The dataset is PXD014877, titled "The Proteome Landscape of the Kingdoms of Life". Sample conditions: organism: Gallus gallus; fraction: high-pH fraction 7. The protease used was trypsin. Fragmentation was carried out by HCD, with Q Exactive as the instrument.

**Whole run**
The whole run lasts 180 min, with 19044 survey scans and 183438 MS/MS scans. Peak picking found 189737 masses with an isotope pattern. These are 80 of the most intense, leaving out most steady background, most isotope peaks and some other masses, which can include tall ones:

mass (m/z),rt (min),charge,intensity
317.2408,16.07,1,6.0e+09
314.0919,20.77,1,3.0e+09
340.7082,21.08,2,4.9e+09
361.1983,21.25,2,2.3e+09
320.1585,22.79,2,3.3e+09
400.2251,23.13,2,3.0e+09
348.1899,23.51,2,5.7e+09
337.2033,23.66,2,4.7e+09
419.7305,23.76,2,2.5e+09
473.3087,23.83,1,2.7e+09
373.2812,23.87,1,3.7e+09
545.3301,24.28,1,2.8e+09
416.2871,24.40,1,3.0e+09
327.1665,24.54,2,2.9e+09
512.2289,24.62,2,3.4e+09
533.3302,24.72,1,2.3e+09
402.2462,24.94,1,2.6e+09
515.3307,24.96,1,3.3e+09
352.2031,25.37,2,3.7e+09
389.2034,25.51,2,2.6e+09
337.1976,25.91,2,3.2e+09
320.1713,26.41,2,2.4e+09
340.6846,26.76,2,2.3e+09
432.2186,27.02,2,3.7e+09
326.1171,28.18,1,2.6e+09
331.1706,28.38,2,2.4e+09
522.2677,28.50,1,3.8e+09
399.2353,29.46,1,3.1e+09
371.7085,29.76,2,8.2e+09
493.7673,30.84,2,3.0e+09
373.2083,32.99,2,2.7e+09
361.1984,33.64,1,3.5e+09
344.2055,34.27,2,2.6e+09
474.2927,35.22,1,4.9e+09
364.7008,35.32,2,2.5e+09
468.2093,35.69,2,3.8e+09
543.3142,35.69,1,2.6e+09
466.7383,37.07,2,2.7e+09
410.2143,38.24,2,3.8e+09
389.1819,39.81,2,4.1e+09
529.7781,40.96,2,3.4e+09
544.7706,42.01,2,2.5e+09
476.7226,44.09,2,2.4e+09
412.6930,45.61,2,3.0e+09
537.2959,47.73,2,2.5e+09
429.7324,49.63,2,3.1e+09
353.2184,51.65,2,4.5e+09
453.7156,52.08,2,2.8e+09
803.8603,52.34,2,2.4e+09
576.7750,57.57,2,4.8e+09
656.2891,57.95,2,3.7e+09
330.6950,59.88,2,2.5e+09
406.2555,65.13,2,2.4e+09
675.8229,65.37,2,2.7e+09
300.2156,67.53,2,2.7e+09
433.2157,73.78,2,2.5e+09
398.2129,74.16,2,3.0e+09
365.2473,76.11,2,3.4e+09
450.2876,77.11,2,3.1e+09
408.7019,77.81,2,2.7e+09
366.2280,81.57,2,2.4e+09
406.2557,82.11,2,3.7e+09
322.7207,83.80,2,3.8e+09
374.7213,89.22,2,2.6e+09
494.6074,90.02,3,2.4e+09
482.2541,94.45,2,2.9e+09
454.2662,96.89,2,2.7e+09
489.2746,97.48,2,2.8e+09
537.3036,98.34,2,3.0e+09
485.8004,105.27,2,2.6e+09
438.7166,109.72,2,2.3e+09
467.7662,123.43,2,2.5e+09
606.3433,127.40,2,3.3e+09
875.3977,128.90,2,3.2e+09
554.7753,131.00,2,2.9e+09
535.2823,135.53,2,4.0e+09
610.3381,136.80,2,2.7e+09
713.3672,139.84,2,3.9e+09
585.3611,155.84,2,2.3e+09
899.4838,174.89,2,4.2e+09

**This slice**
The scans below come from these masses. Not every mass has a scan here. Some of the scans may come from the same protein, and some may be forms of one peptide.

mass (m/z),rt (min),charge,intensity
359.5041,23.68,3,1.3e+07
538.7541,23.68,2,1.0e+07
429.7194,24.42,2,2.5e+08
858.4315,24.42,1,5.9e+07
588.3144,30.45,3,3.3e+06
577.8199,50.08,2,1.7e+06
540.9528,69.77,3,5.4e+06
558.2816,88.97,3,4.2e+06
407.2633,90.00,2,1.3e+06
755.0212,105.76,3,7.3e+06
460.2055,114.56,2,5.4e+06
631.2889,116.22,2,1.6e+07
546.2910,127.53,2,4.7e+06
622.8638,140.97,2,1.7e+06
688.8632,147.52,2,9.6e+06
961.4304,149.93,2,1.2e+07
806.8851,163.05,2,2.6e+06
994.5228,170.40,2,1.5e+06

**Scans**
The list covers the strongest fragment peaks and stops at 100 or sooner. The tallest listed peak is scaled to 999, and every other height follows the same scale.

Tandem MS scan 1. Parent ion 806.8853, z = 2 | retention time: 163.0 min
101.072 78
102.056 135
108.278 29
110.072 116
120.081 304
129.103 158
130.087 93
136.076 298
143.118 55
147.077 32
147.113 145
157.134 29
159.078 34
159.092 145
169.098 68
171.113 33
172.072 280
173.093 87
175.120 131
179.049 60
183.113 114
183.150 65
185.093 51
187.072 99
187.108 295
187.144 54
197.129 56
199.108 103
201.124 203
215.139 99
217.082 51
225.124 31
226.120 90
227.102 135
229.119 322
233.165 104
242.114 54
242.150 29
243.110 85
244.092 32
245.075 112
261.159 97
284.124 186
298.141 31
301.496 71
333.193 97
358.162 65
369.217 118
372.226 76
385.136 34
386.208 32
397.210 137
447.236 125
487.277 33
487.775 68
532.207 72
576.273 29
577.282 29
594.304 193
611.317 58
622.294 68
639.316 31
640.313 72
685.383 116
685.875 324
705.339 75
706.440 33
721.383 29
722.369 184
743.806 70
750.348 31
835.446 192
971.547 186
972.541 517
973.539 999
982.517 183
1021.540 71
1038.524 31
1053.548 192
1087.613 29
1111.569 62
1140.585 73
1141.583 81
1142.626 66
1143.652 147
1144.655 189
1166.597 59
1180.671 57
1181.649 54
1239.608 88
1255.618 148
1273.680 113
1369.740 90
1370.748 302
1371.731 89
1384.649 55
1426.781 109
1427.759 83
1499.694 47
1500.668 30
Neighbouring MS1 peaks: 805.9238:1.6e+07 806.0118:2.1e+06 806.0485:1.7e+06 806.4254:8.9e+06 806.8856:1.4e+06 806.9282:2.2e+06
Match: LDEN[+0.9840]SAFLQFNWK
Confidence: 0.99
Close rivals: none in contention
Source protein: Spectrin alpha chain, non-erythrocytic 1 (SPTAN1, P07751)
Peaks accounted for:
b2 229.119
imm F 120.081
a2 201.124
y4 594.304
y8 1053.548
y6 835.446
y5 722.369
y7 982.517
y1-H2O 129.103
y10 1255.618
imm W 159.092
y1 147.113
imm E 102.056
y3 447.236
y2 333.193
y1-NH3 130.087
y9 iso1 1141.583
imm Q 101.072
y5-NH3 705.339
y9 1140.585
b3 358.162
y11 1384.649
y12 1499.694
y12++ 750.348
y4-NH3 577.282

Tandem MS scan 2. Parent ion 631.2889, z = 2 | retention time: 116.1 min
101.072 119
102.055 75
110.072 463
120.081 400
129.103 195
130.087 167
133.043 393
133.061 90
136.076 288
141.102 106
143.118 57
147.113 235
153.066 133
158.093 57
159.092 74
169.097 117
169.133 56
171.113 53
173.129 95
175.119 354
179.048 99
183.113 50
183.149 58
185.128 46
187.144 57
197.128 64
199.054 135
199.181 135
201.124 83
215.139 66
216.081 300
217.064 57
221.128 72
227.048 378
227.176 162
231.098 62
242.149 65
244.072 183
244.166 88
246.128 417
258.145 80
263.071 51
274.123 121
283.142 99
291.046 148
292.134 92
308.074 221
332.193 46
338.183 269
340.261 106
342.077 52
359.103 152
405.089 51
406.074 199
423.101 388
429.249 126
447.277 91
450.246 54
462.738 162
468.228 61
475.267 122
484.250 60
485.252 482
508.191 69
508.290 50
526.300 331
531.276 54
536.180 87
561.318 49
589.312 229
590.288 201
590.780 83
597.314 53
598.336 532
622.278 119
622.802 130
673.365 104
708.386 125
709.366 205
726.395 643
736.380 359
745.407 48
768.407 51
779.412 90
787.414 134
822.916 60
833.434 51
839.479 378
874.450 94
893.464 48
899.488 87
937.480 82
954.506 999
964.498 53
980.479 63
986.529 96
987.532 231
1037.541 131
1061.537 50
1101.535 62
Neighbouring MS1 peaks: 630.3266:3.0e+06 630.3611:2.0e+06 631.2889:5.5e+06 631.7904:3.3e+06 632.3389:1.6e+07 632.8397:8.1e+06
Match: C[+57.0215]M[+15.9949]DLQLFYR
Confidence: 0.99
Close rivals: none in contention
Source protein: Spectrin alpha chain, non-erythrocytic 1 (SPTAN1, P07751) (or a close relative)
Peaks accounted for:
y7 954.506
y5 726.395
y4 598.336
y3 485.252
imm F 120.081
a1 133.043
b3 423.101
y6 839.479
y1 175.119
imm Y 136.076
y2 338.183
b2 308.074
y5-NH3 709.366
b3-CH4SO 359.103
y8-CH4SO 1037.541
precursor-H2O++ 622.278
imm Q 101.072
b4 536.180
y7-NH3 937.480
a4 508.191
y8 1101.535
y3-NH3 468.228
y1-NH3 158.093
b3-H2O 405.089

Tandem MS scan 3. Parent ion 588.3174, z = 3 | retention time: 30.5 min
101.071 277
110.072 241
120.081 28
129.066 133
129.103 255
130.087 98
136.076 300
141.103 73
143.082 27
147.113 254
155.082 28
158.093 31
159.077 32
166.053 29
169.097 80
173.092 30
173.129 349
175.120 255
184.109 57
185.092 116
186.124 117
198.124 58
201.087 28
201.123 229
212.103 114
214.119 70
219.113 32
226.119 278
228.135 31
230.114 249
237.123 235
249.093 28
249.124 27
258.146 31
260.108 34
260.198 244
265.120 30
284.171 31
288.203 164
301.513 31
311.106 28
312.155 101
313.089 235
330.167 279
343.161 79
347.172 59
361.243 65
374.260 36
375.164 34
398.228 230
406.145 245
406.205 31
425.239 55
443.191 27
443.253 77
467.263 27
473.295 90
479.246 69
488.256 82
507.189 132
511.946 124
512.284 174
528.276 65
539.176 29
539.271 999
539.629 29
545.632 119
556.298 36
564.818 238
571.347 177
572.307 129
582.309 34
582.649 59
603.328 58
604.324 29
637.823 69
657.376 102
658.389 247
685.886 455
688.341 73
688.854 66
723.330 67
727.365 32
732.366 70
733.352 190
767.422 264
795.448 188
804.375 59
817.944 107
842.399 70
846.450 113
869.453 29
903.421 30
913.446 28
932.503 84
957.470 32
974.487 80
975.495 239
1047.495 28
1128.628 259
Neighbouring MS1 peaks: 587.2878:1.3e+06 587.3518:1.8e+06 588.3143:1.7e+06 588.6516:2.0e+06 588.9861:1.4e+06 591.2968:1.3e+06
Match: GATYGK[+57.0215]PVHHGVNQLK
Confidence: 0.65
Close rivals: GATYGK[+57.0215]PVHHGVNQIK, 0.25
These differ only by I and L, which have the same mass.
Source protein: Large ribosomal subunit protein eL15 (RPL15, P51417)
Fragments explained for the leading candidate:
y12++ 685.886
imm Y 136.076
a2 101.071
y13++ 767.422
y10 1128.628
y1-H2O 129.103
y1 147.113
b3 230.114
y6 658.389
y2 260.198
imm H 110.072
y10++ 564.818
y7++ 398.228
y7 795.448
y13+++ iso1 512.284
b2 129.066
y13+++ 511.946
y14+++ 545.632
b3-H2O 212.103
y14++ 817.944
y11++ 657.376
y1-NH3 130.087
y8 932.503
b13++ 688.341
b7 732.366
precursor-H2O+++ iso1 582.649
b4-H2O 375.164
precursor-H2O+++ 582.309

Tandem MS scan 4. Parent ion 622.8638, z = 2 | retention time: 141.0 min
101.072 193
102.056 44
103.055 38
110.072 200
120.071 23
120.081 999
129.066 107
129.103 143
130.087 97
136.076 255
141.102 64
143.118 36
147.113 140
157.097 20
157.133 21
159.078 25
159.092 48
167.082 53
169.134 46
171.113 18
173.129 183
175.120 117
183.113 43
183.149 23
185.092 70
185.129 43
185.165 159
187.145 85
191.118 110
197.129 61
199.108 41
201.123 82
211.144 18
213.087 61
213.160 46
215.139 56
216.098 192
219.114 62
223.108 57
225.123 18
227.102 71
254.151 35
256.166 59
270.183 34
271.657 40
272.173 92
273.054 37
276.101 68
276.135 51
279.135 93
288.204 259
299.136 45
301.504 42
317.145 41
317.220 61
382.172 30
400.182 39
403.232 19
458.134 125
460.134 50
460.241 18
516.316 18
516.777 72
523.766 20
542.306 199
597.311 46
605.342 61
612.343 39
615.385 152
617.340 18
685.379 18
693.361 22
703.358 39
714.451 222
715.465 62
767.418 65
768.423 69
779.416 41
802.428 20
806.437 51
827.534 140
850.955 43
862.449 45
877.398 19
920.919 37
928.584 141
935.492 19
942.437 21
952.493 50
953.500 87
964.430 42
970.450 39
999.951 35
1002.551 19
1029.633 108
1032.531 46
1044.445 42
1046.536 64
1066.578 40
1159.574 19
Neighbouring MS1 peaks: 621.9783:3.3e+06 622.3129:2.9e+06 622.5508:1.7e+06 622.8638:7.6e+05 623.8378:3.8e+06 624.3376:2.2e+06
Match: TNTTLVVLDIR
Confidence: 0.99
Close rivals: none in contention
Source protein: Centrosomal protein of 78 kDa (CEP78, E1C530)
Peaks accounted for:
y2 288.204
y6 714.451
b2 216.098
y5 615.385
y8 928.584
y7 827.534
y1 175.120
y9 1029.633
b3-H2O 299.136
b3 317.145
b6-H2O 612.343
b4-H2O 400.182
y3 403.232
y4 516.316

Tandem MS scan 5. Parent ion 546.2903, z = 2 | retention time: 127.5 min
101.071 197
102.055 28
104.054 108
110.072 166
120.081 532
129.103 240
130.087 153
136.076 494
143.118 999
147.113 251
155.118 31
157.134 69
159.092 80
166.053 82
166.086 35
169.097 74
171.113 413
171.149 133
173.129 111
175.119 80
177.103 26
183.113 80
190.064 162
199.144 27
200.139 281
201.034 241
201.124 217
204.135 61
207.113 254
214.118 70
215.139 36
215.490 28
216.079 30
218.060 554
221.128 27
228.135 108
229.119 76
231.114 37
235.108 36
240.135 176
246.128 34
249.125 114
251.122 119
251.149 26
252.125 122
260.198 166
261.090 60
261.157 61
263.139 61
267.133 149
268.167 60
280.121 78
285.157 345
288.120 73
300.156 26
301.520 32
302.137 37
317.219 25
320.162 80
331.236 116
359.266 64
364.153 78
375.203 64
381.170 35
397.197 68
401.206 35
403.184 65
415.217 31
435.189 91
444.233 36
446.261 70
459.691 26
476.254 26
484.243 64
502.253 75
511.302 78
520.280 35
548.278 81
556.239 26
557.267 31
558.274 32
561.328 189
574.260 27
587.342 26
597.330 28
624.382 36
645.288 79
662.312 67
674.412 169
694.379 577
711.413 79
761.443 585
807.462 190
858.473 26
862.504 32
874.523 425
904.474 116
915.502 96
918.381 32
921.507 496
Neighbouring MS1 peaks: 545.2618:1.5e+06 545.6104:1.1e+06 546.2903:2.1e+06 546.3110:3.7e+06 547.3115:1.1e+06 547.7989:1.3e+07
Match: GC[+57.0215]LSISDVLK
Confidence: 0.95
Close rivals: none in contention
Source protein: Centrosomal protein of 78 kDa (CEP78, E1C530)
Peaks accounted for:
y7 761.443
b2 218.060
y8 874.523
y1 147.113
y1-H2O 129.103
y5 561.328
y6 674.412
y2 260.198
a2 190.064
y1-NH3 130.087
int(SISD) 403.184
y3 359.266
int(SDV) 302.137
int(ISDV) 415.217
Probably mixed in: AVNLFTDAIK, 2+, precursor 546.31. Ions: b2 171.113, b3 285.157, y3 331.236, y4 446.261, y6 694.379, y7 807.462, y8 921.507

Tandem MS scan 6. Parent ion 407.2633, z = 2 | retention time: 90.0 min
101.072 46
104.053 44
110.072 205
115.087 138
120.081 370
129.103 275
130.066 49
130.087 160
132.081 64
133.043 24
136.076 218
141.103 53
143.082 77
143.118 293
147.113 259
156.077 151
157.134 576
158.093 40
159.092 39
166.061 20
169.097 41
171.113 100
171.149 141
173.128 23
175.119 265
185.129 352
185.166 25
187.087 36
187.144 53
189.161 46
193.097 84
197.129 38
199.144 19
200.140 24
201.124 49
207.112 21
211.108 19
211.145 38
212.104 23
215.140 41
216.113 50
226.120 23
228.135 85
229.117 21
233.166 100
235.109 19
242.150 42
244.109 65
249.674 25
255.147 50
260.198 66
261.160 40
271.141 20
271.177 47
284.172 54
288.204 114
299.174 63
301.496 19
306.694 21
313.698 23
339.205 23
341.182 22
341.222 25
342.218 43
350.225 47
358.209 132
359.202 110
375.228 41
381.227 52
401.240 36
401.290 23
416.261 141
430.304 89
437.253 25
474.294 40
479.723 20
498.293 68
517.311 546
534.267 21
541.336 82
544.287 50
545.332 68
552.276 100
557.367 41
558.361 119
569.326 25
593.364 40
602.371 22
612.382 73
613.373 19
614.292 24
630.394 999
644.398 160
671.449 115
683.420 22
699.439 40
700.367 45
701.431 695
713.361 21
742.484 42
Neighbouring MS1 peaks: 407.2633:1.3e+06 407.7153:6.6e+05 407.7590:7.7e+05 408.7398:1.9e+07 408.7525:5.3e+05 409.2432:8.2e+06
Match: AAIQGLLK
Confidence: 0.70
Close rivals: AALQGLLK, 0.10; AAIQAVIK, 0.10
Source protein: Spectrin alpha chain, non-erythrocytic 1 (SPTAN1, P07751), if the peptide is right
Fragments explained for the leading candidate:
y1-H2O 129.103
y1 147.113
y1-NH3 130.087
a2 115.087
y5 558.361
y6 671.449
y4 430.304
y5-NH3 541.336
b2 143.082
y2 260.198
imm Q 101.072
y7 742.484

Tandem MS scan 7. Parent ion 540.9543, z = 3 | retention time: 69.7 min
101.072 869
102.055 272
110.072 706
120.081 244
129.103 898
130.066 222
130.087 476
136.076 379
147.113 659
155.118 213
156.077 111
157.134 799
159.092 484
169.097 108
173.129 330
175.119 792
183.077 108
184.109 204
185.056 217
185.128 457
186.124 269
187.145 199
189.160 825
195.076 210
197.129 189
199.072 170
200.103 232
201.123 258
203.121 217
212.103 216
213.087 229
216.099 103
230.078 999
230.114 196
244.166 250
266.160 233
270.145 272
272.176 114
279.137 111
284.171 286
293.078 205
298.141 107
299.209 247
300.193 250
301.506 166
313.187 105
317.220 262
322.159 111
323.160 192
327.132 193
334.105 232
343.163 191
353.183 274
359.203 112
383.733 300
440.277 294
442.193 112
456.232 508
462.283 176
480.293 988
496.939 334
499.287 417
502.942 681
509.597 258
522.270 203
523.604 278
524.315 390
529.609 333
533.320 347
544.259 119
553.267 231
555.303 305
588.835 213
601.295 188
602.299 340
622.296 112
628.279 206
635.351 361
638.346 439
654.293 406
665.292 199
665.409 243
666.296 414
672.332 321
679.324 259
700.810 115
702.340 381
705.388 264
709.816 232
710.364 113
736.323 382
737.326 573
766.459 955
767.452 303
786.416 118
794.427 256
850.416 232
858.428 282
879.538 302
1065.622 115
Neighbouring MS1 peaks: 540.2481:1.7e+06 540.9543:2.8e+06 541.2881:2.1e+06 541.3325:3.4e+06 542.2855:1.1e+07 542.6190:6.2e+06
Match: NPDTQWITK[+57.0215]PVHK
Confidence: 0.90
Close rivals: none in contention
Source protein: Large ribosomal subunit protein eL15 (RPL15, P51417) (or a close relative)
Peaks accounted for:
y4 480.293
y6 766.459
y1-H2O 129.103
imm Q 101.072
imm H 110.072
y12+++ 502.942
y1 147.113
imm W 159.092
y1-NH3 130.087
y8-H2O++ 524.315
y8++ 533.320
y7 879.538
y6++ 383.733
y7++ 440.277
y2 284.171
y11++ 705.388
y5 665.409
y2-H2O 266.160
b2 212.103
y9-NH3++ 588.835
b2-NH3 195.076
a2 184.109
b3 327.132
y4-H2O 462.283
y8 1065.622
int(PDTQ) 442.193

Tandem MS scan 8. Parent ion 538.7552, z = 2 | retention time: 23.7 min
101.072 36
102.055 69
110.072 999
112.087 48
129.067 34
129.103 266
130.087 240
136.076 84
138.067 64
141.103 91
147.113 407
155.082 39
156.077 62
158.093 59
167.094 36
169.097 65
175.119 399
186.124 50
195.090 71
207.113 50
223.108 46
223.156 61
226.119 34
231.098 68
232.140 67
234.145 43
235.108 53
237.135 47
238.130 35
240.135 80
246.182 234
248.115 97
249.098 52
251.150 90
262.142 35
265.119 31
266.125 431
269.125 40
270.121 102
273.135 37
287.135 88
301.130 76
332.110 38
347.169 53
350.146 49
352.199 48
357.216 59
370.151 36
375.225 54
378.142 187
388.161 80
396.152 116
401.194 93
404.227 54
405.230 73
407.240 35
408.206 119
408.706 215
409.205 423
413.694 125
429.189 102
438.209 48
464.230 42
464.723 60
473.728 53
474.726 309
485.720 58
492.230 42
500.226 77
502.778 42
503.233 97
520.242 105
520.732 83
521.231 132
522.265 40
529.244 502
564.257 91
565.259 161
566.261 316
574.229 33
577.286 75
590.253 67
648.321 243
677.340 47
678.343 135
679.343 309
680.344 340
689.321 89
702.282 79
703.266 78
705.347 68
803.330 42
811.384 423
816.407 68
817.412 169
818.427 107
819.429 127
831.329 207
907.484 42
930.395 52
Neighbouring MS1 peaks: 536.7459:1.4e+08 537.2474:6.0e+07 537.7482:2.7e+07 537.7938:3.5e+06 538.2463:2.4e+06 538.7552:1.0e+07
Match: AGHYASDEVK
Confidence: 0.99
Close rivals: none in contention
Source protein: Spectrin alpha chain, non-erythrocytic 1 (SPTAN1, P07751)
Peaks accounted for:
imm H 110.072
b3 266.125
y7 811.384
y1 147.113
y8++ 474.726
y1-H2O 129.103
y6 648.321
y1-NH3 130.087
y2 246.182
b8 831.329
b4 429.189
b3-H2O 248.115
y9++ 503.233
a4 401.194
imm Y 136.076
b7 702.282
b5 500.226
y5 577.286
imm E 102.055
y3-H2O 357.216
y3 375.225
b9 930.395
a8 803.330
int(SDE) 332.110
a2 101.072
a3 238.130
b2 129.067

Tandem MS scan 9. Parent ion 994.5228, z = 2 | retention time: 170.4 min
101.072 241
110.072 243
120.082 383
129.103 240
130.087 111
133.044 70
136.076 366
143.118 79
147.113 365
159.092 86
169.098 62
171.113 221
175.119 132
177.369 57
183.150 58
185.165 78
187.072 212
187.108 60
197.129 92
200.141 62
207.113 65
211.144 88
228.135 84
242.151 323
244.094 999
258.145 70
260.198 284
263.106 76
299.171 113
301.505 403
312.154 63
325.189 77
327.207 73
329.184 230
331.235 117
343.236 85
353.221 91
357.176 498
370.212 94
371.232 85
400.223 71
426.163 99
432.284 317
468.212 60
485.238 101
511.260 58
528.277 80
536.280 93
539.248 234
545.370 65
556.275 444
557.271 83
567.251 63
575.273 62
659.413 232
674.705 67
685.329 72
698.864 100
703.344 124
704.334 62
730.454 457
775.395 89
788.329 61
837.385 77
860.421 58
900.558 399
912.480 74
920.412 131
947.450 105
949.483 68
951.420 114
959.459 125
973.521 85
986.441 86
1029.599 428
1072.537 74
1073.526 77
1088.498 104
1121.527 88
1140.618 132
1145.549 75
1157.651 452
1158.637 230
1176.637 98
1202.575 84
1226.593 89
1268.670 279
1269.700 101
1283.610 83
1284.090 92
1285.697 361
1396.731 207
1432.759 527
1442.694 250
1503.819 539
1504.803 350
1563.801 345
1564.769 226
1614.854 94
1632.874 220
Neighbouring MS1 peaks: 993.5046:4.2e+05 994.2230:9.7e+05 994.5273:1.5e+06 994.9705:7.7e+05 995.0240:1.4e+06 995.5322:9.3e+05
Match: DAGLQAFQQEGIANITALK
Confidence: 0.99
Close rivals: none in contention
Source protein: Spectrin alpha chain, non-erythrocytic 1 (SPTAN1, P07751)
Peaks accounted for:
b3 244.094
y14 1503.819
b4 357.176
y7 730.454
y11 1157.651
b6 556.275
y10 1029.599
y9 900.558
imm F 120.082
y1 147.113
int(LQ) 242.151
y4 432.284
y2 260.198
imm Q 101.072
y1-H2O 129.103
b6-NH3 539.248
y6 659.413
a4 329.184
int(GL) 171.113
b2 187.072
y11-NH3 1140.618
b9 959.459
b7 703.344
y3 331.235
int(GLQ) 299.171
y1-NH3 130.087
b10 1088.498
b5 485.238
int(AGLQ) 370.212
y15-NH3 1614.854
int(NI) 228.135
a6 528.277
int(GL-CO) 143.118
b7-H2O 685.329
int(ANIT) 400.223
y5 545.370
int(NI-CO) 200.141
b5-NH3 468.212

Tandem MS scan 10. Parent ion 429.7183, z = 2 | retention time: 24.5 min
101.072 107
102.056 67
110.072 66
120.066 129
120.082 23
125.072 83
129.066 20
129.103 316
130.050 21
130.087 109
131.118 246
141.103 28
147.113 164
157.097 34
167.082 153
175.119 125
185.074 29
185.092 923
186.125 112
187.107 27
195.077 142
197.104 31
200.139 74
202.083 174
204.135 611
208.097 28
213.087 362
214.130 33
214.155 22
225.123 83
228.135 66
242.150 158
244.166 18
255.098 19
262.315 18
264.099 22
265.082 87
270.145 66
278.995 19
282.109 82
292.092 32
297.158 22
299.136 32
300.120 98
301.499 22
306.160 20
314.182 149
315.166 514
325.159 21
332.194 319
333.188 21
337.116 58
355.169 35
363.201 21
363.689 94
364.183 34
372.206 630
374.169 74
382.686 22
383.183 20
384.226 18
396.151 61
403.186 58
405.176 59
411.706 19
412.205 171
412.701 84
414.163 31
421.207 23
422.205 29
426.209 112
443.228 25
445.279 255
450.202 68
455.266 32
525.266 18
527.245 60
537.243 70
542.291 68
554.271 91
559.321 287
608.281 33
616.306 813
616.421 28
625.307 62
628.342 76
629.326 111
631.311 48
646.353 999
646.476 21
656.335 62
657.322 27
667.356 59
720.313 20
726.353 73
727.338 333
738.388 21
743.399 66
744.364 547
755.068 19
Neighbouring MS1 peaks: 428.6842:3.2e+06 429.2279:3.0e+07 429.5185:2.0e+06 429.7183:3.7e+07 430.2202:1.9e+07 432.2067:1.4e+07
Match: DPSNLQGK
Confidence: 0.99
Close rivals: none in contention
Source protein: Spectrin alpha chain, non-erythrocytic 1 (SPTAN1, P07751)
Peaks accounted for:
y6 646.353
a2 185.092
y7++ 372.206
y2 204.135
y3-NH3 315.166
b2 213.087
y3 332.194
y1-H2O 129.103
y5 559.321
y4 445.279
int(SN) 202.083
y1 147.113
int(LQ) 242.150
y3-H2O 314.182
b2-H2O 195.077
y2-H2O 186.125
y6-NH3 629.326
y1-NH3 130.087
imm Q 101.072
b3 300.120
y7-NH3++ 363.689
b3-H2O 282.109
y6-H2O 628.342
int(NL-CO) 200.139
y5-NH3 542.291
y7 743.399
int(NL) 228.135
b4-H2O 396.151
b5 527.245
int(PSN) 299.136
b4 414.163
y2-NH3 187.107
int(SNLQ) 443.228
precursor-NH3++ 421.207
int(LQ-CO) 214.155
y7-H2O++ 363.201

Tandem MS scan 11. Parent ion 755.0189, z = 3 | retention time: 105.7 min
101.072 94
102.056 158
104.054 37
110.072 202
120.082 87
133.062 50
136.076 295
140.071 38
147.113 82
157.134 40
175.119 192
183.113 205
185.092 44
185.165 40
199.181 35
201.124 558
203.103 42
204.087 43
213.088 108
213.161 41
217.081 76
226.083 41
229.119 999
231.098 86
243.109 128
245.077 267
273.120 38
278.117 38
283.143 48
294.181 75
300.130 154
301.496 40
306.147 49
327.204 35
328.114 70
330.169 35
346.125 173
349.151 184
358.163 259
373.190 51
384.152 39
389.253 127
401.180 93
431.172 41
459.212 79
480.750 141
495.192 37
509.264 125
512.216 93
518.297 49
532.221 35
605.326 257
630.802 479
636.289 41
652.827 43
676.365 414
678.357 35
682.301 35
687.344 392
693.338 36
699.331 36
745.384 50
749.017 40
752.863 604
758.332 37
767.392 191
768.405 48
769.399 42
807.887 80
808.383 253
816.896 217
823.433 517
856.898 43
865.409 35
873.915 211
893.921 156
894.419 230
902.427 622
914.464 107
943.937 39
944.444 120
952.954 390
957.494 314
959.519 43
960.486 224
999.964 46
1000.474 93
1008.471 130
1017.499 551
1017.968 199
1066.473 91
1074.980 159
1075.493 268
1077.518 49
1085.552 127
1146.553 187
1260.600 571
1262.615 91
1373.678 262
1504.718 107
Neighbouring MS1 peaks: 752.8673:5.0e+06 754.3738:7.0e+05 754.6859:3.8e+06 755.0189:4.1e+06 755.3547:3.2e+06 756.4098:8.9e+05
Match: LDETGNQMINEGHFASETIR at M+1
Confidence: 0.99
Close rivals: none in contention
Source protein: Spectrin alpha chain, non-erythrocytic 1 (SPTAN1, P07751)
Peaks accounted for:
b2 229.119
y16++ 902.427
y13++ 752.863
y11 1260.600
a2 201.124
y9 1017.499
y7 823.433
y11++ 630.802
y6 676.365
y12++ 687.344
y17++ 952.954
int(DE) 245.077
y12 1373.678
b3 358.163
y5 605.326
y14-NH3++ 808.383
y16-NH3++ iso1 894.419
y8 960.486
y14++ 816.896
y15++ 873.915
imm H 110.072
y1 175.119
y10 1146.553
int(DET) 346.125
y19++ 1074.980
imm E 102.056
y16-NH3++ 893.921
int(GNQ) 300.130
y8++ 480.750
y18-H2O++ 1008.471
int(NQ) 243.109
y3 389.253
y9++ 509.264
y17-NH3++ 944.444
int(ET-H2O) 213.088
y13 1504.718
imm Q 101.072
y9-NH3 1000.474
int(TGNQ) 401.180
y19-NH3++ 1066.473
imm F 120.082
int(ET) 231.098
y14-H2O++ 807.887
b4 459.212
int(SE) 217.081
int(DET-H2O) 328.114
int(QMI) 373.190
int(FAS) 306.147
y4 518.297
int(ET-CO) 203.103
int(GNQM) 431.172
precursor-NH3+++ 749.017
y17-H2O++ 943.937
int(TGN) 273.120
imm M 104.054
b7 758.332
a3 330.169
y15-NH3++ 865.409

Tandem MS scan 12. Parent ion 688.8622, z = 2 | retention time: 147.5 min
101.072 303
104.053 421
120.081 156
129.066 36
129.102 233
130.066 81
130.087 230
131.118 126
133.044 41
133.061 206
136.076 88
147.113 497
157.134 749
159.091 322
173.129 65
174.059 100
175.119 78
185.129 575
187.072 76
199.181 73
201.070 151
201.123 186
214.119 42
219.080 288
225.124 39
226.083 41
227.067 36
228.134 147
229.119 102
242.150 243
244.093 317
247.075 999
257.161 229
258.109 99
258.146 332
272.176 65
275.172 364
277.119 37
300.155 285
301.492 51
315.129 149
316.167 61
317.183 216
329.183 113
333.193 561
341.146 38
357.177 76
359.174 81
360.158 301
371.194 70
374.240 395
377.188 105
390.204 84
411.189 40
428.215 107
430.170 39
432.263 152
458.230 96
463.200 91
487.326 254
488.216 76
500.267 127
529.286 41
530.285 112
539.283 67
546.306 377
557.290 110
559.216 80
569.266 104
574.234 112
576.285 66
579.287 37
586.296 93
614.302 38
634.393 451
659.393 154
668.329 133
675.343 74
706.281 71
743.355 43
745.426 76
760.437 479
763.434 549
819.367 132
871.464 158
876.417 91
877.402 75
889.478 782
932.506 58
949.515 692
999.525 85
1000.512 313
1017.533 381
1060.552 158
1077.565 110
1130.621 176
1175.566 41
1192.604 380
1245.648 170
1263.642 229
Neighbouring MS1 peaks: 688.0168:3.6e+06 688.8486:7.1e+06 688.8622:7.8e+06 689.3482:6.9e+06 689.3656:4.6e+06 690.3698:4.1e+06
Match: LADQWEFLVQK
Confidence: 0.99
Close rivals: none in contention
Source protein: Spectrin alpha chain, non-erythrocytic 1 (SPTAN1, P07751)
Peaks accounted for:
a2 157.134
y7 949.515
b2 185.129
y6 763.434
y1 147.113
y5 634.393
y3 374.240
y9 1192.604
y2 275.172
y2-NH3 258.146
imm W 159.091
imm Q 101.072
b3 300.155
y4 487.326
y1-H2O 129.102
y1-NH3 130.087
y2-H2O 257.161
y10 1263.642
y8-NH3 1060.552
imm F 120.081
int(ADQ) 315.129
y8-H2O++ 530.285
y8 1077.565
b4 428.215
a5 586.296
int(WEF) 463.200
int(EFL) 390.204
int(DQWE) 559.216
y6-H2O 745.426
y8++ 539.283
int(WEFL) 576.285
y9-NH3 1175.566
b4-NH3 411.189
int(DQW) 430.170
b5 614.302

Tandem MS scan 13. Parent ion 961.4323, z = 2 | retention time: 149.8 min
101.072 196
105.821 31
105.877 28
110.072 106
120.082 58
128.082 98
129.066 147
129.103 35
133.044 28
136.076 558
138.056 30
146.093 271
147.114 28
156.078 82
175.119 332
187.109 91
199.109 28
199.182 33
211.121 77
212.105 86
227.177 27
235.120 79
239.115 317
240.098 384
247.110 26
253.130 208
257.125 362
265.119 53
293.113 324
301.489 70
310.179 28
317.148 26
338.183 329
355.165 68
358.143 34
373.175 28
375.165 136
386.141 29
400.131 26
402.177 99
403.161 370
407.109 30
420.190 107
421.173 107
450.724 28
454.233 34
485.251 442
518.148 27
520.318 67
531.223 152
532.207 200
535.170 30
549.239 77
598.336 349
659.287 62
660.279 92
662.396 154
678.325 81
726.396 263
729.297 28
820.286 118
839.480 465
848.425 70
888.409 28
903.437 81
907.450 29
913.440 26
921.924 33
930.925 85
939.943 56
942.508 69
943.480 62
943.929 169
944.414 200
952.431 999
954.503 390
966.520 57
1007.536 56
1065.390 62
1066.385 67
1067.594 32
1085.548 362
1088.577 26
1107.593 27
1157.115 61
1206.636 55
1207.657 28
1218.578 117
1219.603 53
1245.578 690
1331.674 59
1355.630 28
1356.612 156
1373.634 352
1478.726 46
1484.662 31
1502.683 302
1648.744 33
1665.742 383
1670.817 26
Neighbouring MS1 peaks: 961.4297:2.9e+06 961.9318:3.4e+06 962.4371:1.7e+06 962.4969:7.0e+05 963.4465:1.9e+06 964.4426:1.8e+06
Relative to scan 2, the neutral mass is about 660.29 Da heavier. The peaks in common include that scan's y1, y2, y3, y4, y5, y6 and y7.
Match: QQYEQC[+57.0215]MDLQLFYR
Confidence: 0.99
Close rivals: none in contention
Source protein: Spectrin alpha chain, non-erythrocytic 1 (SPTAN1, P07751)
Peaks accounted for:
precursor-H2O++ 952.431
y9 1245.578
imm Y 136.076
y6 839.480
y3 485.251
y7 954.503
b2-NH3 240.098
y12 1665.742
b3-NH3 403.161
y8 1085.548
b2 257.125
y10 1373.634
y4 598.336
y1 175.119
y2 338.183
int(YE) 293.113
b2-H2O 239.115
y11 1502.683
y5 726.396
b4-NH3 532.207
a1 101.072
y10-NH3 1356.612
b4-H2O 531.223
b3 420.190
int(QYE) 421.173
b3-H2O 402.177
b8-H2O iso1 1066.385
b8-H2O 1065.390
b5-H2O 659.287
imm F 120.082
int(YE-CO) 265.119
y11-H2O 1484.662
int(C[+57.0215]MD) 407.109
y10-H2O 1355.630
y13-H2O++ 888.409
imm C(cam) 133.044

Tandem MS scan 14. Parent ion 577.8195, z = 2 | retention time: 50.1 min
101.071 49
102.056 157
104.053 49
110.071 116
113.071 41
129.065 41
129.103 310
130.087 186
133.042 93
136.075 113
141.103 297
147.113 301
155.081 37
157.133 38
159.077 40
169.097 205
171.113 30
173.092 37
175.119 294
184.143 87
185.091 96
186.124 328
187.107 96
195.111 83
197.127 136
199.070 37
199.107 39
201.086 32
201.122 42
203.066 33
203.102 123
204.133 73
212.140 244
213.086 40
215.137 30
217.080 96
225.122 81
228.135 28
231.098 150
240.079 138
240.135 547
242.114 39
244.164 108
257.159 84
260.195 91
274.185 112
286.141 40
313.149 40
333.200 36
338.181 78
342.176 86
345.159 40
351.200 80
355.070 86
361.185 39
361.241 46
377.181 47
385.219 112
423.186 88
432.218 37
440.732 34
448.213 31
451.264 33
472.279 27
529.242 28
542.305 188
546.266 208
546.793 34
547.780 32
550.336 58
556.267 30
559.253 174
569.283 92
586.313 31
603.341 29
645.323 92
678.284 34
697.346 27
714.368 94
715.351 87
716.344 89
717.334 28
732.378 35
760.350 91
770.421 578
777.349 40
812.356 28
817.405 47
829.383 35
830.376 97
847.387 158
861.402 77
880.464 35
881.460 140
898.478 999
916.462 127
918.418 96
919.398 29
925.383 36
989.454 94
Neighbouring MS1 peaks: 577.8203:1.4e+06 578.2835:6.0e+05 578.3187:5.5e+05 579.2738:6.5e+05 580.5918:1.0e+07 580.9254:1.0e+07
Match: AK[+57.0215]QGYVIYR
Confidence: 0.70
Close rivals: none in contention
Source protein: Large ribosomal subunit protein eL15 (RPL15, P51417), if the peptide is right
Peaks accounted for:
y7 898.478
y6 770.421
b2-NH3 240.135
y1 175.119
y8++ 542.305
y7-NH3 881.460
imm Y 136.075
b3 385.219
b2 257.159
y2 338.181
y4 550.336
imm Q 101.071
y3 451.264

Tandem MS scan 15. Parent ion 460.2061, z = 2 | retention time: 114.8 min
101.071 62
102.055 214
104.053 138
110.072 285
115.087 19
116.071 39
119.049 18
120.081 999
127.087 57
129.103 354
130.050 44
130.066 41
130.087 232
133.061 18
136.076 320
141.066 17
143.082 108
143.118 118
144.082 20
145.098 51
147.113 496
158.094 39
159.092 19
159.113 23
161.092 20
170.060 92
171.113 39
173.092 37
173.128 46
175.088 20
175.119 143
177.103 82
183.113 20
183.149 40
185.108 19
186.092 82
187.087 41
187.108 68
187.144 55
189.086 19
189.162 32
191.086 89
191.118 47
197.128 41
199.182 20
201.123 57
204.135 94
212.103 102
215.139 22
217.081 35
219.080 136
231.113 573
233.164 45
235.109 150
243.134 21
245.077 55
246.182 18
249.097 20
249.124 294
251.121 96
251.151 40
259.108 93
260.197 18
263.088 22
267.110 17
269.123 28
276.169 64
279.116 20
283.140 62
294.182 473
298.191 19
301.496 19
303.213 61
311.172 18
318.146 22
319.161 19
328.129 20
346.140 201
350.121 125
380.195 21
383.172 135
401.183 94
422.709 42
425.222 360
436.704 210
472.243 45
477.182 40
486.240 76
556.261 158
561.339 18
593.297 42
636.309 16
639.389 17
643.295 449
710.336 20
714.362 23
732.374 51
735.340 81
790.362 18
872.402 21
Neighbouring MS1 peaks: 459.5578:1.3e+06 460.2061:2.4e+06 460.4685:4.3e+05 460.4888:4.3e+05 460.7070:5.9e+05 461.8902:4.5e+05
Match: EFSMMFK
Confidence: 0.98
Close rivals: none in contention
Source protein: Spectrin alpha chain, non-erythrocytic 1 (SPTAN1, P07751) (or a close relative)
Peaks accounted for:
imm F 120.081
y1 147.113
y2 294.182
y5 643.295
y3 425.222
y1-H2O 129.103
a2 249.124
y1-NH3 130.087
a1 102.055
b3-H2O 346.140
y4 556.261
int(FS) 235.109
imm M 104.053
int(SM) 219.080
int(SMM) 350.121
int(MF-CO) 251.121
b2-H2O 259.108
int(SM-CO) 191.086
y2-H2O 276.169
b4-H2O 477.182
int(MM) 263.088
int(MF) 279.116
y6 790.362

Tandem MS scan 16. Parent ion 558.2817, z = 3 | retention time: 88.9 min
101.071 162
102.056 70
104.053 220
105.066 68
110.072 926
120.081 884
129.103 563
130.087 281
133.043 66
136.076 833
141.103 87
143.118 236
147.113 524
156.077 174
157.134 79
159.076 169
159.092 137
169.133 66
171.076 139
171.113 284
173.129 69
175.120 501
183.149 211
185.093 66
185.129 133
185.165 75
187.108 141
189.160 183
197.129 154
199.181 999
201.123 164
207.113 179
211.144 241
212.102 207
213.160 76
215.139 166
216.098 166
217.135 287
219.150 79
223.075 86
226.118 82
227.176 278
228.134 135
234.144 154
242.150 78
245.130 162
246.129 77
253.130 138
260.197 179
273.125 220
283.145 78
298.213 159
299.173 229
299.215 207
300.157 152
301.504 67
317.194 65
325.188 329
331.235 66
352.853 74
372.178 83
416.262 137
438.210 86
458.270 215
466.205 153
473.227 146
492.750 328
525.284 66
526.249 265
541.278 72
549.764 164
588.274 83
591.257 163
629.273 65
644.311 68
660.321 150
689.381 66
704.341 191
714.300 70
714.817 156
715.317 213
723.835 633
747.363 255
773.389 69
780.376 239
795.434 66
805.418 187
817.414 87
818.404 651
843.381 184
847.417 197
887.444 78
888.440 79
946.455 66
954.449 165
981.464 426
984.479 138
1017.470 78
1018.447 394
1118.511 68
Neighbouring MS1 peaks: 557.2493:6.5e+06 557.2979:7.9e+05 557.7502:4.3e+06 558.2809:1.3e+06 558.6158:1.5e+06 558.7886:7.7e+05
Match: LIDVNHYASDEVAAR
Confidence: 0.99
Close rivals: none in contention
Source protein: Spectrin alpha chain, non-erythrocytic 1 (SPTAN1, P07751)
Peaks accounted for:
a2 199.181
imm H 110.072
imm Y 136.076
y8 818.404
y13++ 723.835
y1 175.120
y9 981.464
b2 227.176
y7 747.363
y14++ 780.376
y13-NH3++ 715.317
int(DVNH) 466.205
int(EVA) 300.157
y4 416.262
int(VAA) 242.150
imm E 102.056
y3 317.194

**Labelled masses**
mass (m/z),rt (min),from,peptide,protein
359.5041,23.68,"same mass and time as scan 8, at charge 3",AGHYASDEVK,SPTAN1
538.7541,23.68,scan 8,AGHYASDEVK,SPTAN1
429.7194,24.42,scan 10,DPSNLQGK,SPTAN1
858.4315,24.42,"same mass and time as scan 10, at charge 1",DPSNLQGK,SPTAN1
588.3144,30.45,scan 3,GATYGK[+57.0215]PVHHGVNQLK (I or L uncertain),RPL15
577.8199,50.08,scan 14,AK[+57.0215]QGYVIYR (uncertain),"RPL15, if the peptide is right"
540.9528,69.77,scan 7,NPDTQWITK[+57.0215]PVHK,RPL15 (or a close relative)
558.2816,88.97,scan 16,LIDVNHYASDEVAAR,SPTAN1
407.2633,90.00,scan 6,AAIQGLLK (uncertain),"SPTAN1, if the peptide is right"
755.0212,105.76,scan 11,LDETGNQMINEGHFASETIR at M+1,SPTAN1
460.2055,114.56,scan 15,EFSMMFK,SPTAN1 (or a close relative)
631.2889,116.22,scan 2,C[+57.0215]M[+15.9949]DLQLFYR,SPTAN1 (or a close relative)
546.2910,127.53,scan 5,GC[+57.0215]LSISDVLK,CEP78
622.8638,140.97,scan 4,TNTTLVVLDIR,CEP78
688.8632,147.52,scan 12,LADQWEFLVQK,SPTAN1
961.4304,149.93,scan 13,QQYEQC[+57.0215]MDLQLFYR,SPTAN1
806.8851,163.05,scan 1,LDEN[+0.9840]SAFLQFNWK,SPTAN1
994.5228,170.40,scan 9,DAGLQAFQQEGIANITALK,SPTAN1

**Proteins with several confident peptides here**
- Scans 1, 2, 8, 9, 10, 11, 12, 13, 15 and 16: 10 peptides of Spectrin alpha chain, non-erythrocytic 1 (SPTAN1, P07751). These scans cover residues 74-81, 102-121, 430-439, 461-474, 638-652, 1641-1651, 1977-1989, 2027-2045 and 2332-2338 of its 2477 residues. 2 of the peptides could also come from a close relative. Scan 6 may belong here too.
- Scans 3 and 7: 2 peptides of Large ribosomal subunit protein eL15 (RPL15, P51417). These scans cover residues 39-54 and 106-118 of its 165 residues. 1 of the peptides could also come from a close relative. Scan 14 may belong here too.
- Scans 4 and 5: 2 peptides of Centrosomal protein of 78 kDa (CEP78, E1C530). These scans cover residues 144-153 and 312-322 of its 796 residues.